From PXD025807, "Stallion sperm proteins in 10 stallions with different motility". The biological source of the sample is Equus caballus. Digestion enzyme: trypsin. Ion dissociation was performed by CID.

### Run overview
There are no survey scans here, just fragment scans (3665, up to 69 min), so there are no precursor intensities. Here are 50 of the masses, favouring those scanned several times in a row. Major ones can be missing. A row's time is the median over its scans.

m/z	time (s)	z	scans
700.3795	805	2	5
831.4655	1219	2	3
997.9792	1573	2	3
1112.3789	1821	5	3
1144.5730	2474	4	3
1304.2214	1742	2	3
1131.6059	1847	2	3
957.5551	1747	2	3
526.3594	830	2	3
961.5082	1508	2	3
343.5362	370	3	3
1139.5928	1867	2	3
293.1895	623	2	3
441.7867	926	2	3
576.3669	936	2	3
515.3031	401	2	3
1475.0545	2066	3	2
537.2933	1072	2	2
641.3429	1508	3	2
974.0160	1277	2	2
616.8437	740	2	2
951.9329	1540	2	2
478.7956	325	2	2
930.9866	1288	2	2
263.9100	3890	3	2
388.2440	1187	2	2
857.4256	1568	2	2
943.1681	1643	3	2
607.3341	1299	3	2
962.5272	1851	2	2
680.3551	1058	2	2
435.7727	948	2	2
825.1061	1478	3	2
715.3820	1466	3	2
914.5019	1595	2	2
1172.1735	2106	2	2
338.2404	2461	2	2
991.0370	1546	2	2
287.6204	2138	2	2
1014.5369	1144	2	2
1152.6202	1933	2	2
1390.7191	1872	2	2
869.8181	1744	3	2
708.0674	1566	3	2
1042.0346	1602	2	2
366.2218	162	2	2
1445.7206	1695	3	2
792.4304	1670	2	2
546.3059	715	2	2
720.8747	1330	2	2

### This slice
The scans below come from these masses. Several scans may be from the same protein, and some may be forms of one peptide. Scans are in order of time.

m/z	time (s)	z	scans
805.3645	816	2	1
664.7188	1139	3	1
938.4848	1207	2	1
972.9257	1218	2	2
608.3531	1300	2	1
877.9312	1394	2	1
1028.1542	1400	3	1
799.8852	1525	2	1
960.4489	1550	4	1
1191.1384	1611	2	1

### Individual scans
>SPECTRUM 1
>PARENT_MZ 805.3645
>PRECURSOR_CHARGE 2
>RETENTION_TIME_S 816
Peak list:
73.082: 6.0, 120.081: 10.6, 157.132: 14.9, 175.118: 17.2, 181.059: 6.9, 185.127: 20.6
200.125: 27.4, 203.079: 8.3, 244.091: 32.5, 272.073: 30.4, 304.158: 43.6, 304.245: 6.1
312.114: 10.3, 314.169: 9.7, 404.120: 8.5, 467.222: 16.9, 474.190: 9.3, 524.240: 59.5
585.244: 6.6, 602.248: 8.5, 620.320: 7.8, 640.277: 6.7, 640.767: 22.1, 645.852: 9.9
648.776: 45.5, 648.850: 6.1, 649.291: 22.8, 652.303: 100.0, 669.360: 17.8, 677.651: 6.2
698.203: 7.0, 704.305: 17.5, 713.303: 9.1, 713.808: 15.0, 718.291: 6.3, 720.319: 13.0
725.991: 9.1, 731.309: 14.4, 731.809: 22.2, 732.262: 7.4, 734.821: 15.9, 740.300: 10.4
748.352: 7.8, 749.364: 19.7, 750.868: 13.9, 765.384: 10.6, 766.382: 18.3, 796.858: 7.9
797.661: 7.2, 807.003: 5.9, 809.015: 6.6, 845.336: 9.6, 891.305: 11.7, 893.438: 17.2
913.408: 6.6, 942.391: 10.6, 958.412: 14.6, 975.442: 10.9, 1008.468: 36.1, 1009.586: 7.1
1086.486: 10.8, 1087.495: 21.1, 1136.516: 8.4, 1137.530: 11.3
Fragment assignments: 652.303 [y5], 524.240 [y4], 648.776 [y10 2+], 304.158 [y2], 1008.468 [y8], 244.091 [QD internal], 185.127 [b2], 704.305 [y11-H2O 2+], 893.438 [y7], 175.118 [y1], 467.222 [y3], 713.808 [y11 2+ isotope], 157.132 [a2], 958.412 [b8], 1086.486 [b9], 765.384 [y6], 740.300 [y12-NH3 2+], 314.169 [b3], 845.336 [b7], 474.190 [b4], 713.303 [y11 2+], 602.248 [b5], 404.120 [C(cam)QD internal], 1136.516 [y9], 796.858 [precursor-NH3 2+], 748.352 [y6-NH3], 640.277 [y10-NH3 2+], 585.244 [b5-NH3]
Candidates:
1. LAEC(cam)QDQLQGYER (99%)
Protein: Outer dense fiber protein 2 (ODF2, A0A3Q2H439)

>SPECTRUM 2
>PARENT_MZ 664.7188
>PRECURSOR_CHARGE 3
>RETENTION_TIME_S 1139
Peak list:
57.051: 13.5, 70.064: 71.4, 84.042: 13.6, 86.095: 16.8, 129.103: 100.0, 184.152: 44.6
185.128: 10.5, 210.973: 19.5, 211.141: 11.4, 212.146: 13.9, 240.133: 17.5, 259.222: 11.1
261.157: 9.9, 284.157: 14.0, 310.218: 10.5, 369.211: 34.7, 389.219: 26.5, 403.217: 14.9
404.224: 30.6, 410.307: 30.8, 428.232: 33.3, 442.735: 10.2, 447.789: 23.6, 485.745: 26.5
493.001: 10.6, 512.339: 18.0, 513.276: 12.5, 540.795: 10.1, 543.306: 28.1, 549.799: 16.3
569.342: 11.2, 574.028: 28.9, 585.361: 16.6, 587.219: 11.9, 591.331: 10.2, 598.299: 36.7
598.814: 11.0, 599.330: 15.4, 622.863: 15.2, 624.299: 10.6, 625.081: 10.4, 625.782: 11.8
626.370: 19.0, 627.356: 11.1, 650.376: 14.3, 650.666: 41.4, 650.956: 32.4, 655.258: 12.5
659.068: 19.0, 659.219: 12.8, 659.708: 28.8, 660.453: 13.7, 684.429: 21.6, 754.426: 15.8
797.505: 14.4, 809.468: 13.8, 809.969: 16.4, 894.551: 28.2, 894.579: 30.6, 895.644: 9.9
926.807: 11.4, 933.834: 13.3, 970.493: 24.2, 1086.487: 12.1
Fragment assignments: 129.103 [y1-H2O], 70.064 [imm P], 428.232 [b7 2+], 894.579 [y8], 485.745 [b8 2+], 970.493 [b8], 447.789 [y8 2+], 684.429 [y6], 626.370 [b5], 86.095 [imm L/I], 585.361 [y5], 809.969 [b14 2+ isotope], 549.799 [b9 2+], 754.426 [b6], 797.505 [y7], 809.468 [b14 2+], 513.276 [b4], 569.342 [y10 2+], 540.795 [b9-H2O 2+]
Candidates:
1. LRNELQTDKPIVPLVEK (99%)
Protein: Sugar phosphate phosphatase (ARMT1, F6UY34)

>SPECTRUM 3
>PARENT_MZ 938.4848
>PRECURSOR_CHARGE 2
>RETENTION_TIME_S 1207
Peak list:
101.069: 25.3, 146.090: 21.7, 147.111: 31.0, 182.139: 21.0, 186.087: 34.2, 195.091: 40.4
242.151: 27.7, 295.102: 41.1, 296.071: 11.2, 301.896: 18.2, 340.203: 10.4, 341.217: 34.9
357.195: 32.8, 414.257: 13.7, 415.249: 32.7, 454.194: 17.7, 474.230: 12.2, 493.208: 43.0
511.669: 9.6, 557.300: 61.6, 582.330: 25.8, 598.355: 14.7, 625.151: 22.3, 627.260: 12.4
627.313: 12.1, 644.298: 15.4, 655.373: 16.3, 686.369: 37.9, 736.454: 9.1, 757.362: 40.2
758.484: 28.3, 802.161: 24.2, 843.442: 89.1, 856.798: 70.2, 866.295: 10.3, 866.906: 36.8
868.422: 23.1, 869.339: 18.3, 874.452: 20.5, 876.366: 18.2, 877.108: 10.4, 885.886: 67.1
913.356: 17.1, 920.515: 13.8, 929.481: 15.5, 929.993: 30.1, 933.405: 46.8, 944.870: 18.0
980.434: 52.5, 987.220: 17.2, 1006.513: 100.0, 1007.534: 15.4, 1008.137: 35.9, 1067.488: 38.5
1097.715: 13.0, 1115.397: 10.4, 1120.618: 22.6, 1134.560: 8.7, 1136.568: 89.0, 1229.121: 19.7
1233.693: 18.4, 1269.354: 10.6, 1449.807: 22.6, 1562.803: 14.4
Fragment assignments: 1006.513 [y10], 843.442 [y9], 757.362 [b7], 341.217 [y3], 186.087 [b2], 147.111 [y1], 101.069 [imm Q], 655.373 [y7], 929.481 [precursor-H2O 2+], 598.355 [y6], 1562.803 [y15], 627.260 [b6-NH3], 1134.560 [b10]
Candidates:
1. ANQC(cam)AVLIYTSGTVGPPK (99%)
Protein: long-chain-fatty-acid--CoA ligase (ACSBG2, A0A3Q2H0M2)

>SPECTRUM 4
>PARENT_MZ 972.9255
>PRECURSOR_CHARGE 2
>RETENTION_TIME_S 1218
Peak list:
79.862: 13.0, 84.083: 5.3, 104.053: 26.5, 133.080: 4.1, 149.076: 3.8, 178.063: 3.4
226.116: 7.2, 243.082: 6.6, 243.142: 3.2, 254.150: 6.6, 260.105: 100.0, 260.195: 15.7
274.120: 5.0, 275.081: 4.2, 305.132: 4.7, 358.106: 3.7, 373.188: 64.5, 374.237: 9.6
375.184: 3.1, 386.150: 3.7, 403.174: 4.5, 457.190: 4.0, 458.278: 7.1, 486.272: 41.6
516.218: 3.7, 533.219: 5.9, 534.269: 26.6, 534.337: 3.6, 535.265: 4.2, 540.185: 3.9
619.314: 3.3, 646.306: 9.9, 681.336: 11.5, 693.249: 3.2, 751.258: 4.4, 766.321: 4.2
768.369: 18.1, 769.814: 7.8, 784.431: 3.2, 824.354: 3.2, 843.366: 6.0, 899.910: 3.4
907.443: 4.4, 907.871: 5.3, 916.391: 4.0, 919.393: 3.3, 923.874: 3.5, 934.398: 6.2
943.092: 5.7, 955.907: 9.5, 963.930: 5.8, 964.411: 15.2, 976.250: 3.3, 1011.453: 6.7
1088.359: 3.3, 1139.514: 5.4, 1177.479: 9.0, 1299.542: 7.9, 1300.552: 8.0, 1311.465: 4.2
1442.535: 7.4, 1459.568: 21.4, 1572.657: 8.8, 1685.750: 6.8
Fragment assignments: 260.105 [b2], 373.188 [b3], 486.272 [b4], 534.269 [y4], 104.053 [imm M], 1459.568 [y11], 768.369 [y6], 260.195 [y2], 964.411 [precursor-NH3 2+], 681.336 [y5], 646.306 [b5], 374.237 [y3], 1177.479 [b9], 1572.657 [y12], 1300.552 [y10 isotope], 1299.542 [y10], 1442.535 [y11-NH3], 458.278 [a4], 1685.750 [y13], 1011.453 [y8], 243.082 [b2-NH3], 934.398 [b7], 843.366 [y13 2+], 963.930 [precursor-H2O 2+], 1139.514 [y9], 274.120 [IC(cam) internal], 403.174 [C(cam)NK internal], 275.081 [C(cam)N internal], 916.391 [b7-H2O]
Candidates:
1. MQIIC(cam)C(cam)QNESFC(cam)NKI (99%)
Protein: Acrosomal vesicle protein 1 (ACRV1, A0A3Q2I040)

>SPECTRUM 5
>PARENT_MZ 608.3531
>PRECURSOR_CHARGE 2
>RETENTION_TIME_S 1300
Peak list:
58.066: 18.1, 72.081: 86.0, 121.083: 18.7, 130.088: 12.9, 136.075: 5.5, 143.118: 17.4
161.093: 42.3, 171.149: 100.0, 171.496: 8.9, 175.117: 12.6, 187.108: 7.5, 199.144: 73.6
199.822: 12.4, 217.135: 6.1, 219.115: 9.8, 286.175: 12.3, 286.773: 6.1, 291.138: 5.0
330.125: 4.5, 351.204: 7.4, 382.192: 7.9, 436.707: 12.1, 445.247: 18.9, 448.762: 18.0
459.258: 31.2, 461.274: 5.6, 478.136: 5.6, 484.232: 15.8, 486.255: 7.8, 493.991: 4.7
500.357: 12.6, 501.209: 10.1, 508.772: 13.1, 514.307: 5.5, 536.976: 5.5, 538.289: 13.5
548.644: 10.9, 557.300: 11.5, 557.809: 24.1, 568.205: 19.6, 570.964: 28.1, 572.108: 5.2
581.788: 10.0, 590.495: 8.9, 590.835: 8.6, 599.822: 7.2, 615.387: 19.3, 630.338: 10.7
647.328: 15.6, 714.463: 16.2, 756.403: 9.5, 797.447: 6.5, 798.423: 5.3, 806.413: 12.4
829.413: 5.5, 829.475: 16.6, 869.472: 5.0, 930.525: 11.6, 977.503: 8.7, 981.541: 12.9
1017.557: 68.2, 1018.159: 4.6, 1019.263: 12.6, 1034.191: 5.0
Fragment assignments: 171.149 [a2], 72.081 [imm V], 199.144 [b2], 1017.557 [y9], 615.387 [y5], 829.475 [y7], 714.463 [y6], 484.232 [b5-H2O], 175.117 [y1], 500.357 [y4], 286.175 [b3], 930.525 [y8], 187.108 [VS internal]
Candidates:
1. VVSTDVDVILR (99%)
Protein: Palmitoyl-protein thioesterase ABHD10, mitochondrial (ABHD10, F6ZNA7)

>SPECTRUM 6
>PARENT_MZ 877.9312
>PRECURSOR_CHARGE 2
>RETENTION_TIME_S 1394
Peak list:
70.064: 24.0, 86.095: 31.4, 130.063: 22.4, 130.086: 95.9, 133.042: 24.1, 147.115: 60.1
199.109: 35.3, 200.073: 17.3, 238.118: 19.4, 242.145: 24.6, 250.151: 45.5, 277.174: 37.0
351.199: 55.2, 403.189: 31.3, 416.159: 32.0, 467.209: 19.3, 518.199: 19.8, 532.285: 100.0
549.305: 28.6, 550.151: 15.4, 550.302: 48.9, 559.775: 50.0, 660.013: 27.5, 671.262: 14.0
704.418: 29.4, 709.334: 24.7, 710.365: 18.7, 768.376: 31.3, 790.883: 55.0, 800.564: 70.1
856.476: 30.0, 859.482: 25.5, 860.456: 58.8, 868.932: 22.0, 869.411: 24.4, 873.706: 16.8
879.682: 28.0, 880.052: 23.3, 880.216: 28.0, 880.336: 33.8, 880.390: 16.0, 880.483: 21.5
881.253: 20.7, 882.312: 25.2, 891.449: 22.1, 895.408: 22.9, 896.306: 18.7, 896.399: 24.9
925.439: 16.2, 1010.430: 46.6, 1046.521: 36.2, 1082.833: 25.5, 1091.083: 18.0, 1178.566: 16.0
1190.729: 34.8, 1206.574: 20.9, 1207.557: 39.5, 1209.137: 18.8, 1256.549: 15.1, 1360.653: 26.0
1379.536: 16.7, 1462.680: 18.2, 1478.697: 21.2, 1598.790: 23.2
Fragment assignments: 532.285 [y5-NH3], 130.086 [y1-NH3], 147.115 [y1], 860.456 [b7], 351.199 [y3], 790.883 [y13-H2O 2+], 1010.430 [y8], 1046.521 [b8], 416.159 [C(cam)PTG internal], 86.095 [imm L/I], 549.305 [y5], 709.334 [y6], 869.411 [precursor-NH3 2+], 133.042 [imm C(cam)], 70.064 [imm P], 1598.790 [y13], 895.408 [y7], 868.932 [precursor-H2O 2+], 1206.574 [b9]
Candidates:
1. RTIQFVDWC(cam)PTGFK (99%)
Protein: Tubulin alpha chain (LOC100072403, F6R810)

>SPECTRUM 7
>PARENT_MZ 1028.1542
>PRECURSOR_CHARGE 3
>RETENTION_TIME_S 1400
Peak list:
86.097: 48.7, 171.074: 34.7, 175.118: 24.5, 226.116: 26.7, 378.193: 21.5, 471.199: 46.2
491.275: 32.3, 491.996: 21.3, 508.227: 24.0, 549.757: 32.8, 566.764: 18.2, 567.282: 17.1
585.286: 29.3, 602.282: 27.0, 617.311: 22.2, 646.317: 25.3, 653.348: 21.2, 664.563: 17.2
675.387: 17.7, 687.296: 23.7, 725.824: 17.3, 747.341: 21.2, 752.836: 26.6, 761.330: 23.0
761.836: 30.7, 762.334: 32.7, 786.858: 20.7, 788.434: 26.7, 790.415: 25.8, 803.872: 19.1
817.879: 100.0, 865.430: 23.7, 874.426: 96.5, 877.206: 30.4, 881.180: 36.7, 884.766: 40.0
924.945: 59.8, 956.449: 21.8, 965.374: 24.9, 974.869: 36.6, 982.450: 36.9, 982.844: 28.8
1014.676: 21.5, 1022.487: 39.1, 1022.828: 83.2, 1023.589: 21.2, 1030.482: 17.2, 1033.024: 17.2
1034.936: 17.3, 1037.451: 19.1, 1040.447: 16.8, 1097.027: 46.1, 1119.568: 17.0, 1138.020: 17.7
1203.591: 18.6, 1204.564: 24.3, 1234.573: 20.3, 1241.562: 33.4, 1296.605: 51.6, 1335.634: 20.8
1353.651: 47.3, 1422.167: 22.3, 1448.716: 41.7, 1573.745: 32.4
Fragment assignments: 817.879 [b14 2+], 874.426 [b15 2+], 1022.828 [precursor-NH3 3+ isotope], 924.945 [b16 2+], 1296.605 [b23 2+], 86.097 [imm L/I], 1448.716 [y13], 1022.487 [precursor-NH3 3+], 982.450 [b17 2+], 762.334 [b13 2+ 2nd isotope], 761.836 [b13 2+ isotope], 602.282 [b10 2+], 752.836 [b13-NH3 2+], 790.415 [y7], 1204.564 [b21 2+], 508.227 [b8-H2O 2+], 865.430 [b15-H2O 2+], 761.330 [b13 2+], 1335.634 [y12], 1203.591 [b10], 566.764 [b9 2+], 675.387 [y6], 1138.020 [b20-H2O 2+], 725.824 [b12 2+], 1119.568 [y10]
Candidates:
1. LQDKNHC(cam)HVAC(cam)SALLTDDLTDAIIC(cam)AK (90%)
Protein: Lysozyme D1 (LOC100055156, F7DXW1)

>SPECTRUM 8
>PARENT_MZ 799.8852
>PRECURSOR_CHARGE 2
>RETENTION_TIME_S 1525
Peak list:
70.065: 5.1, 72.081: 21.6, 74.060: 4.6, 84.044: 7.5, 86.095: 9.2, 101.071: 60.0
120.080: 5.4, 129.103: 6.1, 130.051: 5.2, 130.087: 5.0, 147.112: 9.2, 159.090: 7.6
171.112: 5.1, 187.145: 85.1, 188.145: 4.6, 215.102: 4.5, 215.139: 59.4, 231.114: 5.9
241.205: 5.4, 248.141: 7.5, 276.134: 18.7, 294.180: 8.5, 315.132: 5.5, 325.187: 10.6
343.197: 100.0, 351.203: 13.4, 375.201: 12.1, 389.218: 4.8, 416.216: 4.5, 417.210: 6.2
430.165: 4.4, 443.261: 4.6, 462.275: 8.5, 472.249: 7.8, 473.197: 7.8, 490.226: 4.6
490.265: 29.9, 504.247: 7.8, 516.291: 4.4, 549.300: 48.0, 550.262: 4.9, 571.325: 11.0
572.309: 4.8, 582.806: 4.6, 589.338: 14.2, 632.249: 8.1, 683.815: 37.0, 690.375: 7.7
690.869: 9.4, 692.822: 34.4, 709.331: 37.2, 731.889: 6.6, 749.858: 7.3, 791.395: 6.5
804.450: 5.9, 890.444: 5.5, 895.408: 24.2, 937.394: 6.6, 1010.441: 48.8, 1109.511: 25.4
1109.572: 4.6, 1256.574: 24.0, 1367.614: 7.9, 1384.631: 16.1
Relative to scan 6, the neutral mass is about 156.09 Da lighter. The peaks in common include scan 6's y1, y3, y5, y6, y7 and y8. Shifted by that mass: scan 6's b8 to 890.444 (b7 here).
Fragment assignments: 343.197 [b3], 187.145 [a2], 101.071 [imm Q], 215.139 [b2], 1010.441 [y8], 549.300 [y5], 709.331 [y6], 683.815 [y11-H2O 2+], 692.822 [y11 2+], 490.265 [b4], 1109.511 [y9], 895.408 [y7], 1256.574 [y10], 72.081 [imm V], 276.134 [QF internal], 1384.631 [y11], 589.338 [b5], 351.203 [y3], 375.201 [QFV internal], 571.325 [b5-H2O], 325.187 [b3-H2O], 147.112 [y1], 86.095 [imm L/I], 294.180 [y2], 1367.614 [y11-NH3], 472.249 [b4-H2O], 159.090 [imm W], 84.044 [imm Q-NH3], 248.141 [QF-CO internal], 129.103 [y1-H2O], 890.444 [b7], 120.080 [imm F], 70.065 [imm P], 130.087 [y1-NH3], 389.218 [IQF internal], 572.309 [b5-NH3], 490.226 [QFVD internal], 74.060 [a1], 215.102 [VD internal]
Candidates:
1. TIQFVDWC(cam)PTGFK (99%)
Protein: Tubulin alpha chain (LOC100072403, F6R810)

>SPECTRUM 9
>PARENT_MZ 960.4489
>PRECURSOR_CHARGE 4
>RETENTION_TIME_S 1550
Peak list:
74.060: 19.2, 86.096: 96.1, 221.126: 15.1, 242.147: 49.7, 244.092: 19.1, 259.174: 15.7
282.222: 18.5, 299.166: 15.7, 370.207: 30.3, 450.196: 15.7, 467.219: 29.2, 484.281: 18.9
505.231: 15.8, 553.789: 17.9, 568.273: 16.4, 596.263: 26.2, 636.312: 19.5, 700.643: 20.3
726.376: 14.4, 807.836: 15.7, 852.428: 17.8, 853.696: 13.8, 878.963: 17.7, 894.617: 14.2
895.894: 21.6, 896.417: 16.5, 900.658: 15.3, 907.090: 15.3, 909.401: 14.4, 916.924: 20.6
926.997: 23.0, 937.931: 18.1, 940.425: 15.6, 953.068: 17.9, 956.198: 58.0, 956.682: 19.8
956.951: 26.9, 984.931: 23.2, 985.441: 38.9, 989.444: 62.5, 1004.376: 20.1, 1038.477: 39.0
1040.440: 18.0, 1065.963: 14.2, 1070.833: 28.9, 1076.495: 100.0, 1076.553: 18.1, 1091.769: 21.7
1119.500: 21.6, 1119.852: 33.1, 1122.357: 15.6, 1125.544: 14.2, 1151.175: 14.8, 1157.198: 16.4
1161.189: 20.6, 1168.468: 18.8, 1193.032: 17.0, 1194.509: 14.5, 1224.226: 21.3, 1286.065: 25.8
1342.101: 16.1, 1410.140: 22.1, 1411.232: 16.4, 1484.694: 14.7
Fragment assignments: 86.096 [imm L/I], 989.444 [y26 3+], 956.198 [precursor-NH3 4+], 242.147 [b3], 1038.477 [y27 3+], 985.441 [y17 2+ isotope], 370.207 [b4], 467.219 [b5-NH3], 596.263 [b6-NH3], 1286.065 [y23 2+], 984.931 [y17 2+], 1410.140 [y25 2+], 1004.376 [y8], 74.060 [imm T], 1040.440 [y18-H2O 2+], 1193.032 [y21 2+], 1157.198 [y30 3+], 807.836 [y14 2+], 940.425 [y25 3+], 726.376 [b7]
Candidates:
1. AGLQNELFFTFSVSSIEPEKGPKPC(cam)ADHNC(cam)ESSR (90%)
Protein: Zona pellucida binding protein (ZPBP, A0A3Q2GWC0)

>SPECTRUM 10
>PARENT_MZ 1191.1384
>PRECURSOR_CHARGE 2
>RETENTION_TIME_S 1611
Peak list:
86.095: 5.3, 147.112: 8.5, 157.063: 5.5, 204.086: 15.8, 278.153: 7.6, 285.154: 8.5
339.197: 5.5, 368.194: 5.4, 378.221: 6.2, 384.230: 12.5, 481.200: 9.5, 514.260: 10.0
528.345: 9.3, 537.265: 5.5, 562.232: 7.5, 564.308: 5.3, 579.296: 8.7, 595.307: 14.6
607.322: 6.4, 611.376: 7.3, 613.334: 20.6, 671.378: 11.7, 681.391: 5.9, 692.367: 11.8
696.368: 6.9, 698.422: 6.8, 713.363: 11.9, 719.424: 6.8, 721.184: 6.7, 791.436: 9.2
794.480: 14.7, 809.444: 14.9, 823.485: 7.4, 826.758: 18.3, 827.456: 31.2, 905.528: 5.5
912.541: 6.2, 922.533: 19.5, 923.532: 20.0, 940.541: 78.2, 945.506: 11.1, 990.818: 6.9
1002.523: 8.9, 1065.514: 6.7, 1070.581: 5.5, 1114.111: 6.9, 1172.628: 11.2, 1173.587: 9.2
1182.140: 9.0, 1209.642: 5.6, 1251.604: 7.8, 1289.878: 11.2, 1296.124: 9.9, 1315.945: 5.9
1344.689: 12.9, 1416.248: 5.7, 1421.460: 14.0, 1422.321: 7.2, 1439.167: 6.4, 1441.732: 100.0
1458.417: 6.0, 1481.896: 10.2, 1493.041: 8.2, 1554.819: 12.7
Fragment assignments: 1441.732 [y15], 940.541 [b10], 827.456 [b9], 613.334 [b7], 923.532 [b10-NH3], 922.533 [b10-H2O], 809.444 [b9-H2O], 1344.689 [y14], 1554.819 [y16], 1172.628 [y12], 945.506 [y9], 514.260 [b6], 1182.140 [precursor-H2O 2+], 1002.523 [y10], 147.112 [y1], 285.154 [b4], 278.153 [y2], 696.368 [b8-H2O], 912.541 [a10], 1209.642 [b13], 86.095 [imm L/I]
Candidates:
1. AGGVQTVTLIPGDGIGPEISAAVMK (99%)
Protein: Isocitrate dehydrogenase [NAD] subunit, mitochondrial (IDH3A, A0A9L0SWI4)

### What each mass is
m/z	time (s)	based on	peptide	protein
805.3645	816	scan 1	LAEC(cam)QDQLQGYER	ODF2
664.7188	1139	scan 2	LRNELQTDKPIVPLVEK	ARMT1
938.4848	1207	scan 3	ANQC(cam)AVLIYTSGTVGPPK	ACSBG2
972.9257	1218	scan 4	MQIIC(cam)C(cam)QNESFC(cam)NKI	ACRV1
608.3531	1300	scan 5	VVSTDVDVILR	ABHD10
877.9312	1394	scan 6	RTIQFVDWC(cam)PTGFK	Tubulin alpha chain (F6R810)
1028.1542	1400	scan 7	LQDKNHC(cam)HVAC(cam)SALLTDDLTDAIIC(cam)AK	Lysozyme D1 (F7DXW1)
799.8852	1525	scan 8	TIQFVDWC(cam)PTGFK	Tubulin alpha chain (F6R810)
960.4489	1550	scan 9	AGLQNELFFTFSVSSIEPEKGPKPC(cam)ADHNC(cam)ESSR	ZPBP
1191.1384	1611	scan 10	AGGVQTVTLIPGDGIGPEISAAVMK	IDH3A

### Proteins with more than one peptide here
- Scans 6 and 8: 2 peptides of Tubulin alpha chain (LOC100072403, F6R810). These scans cover residues 339-352 of its 461 residues.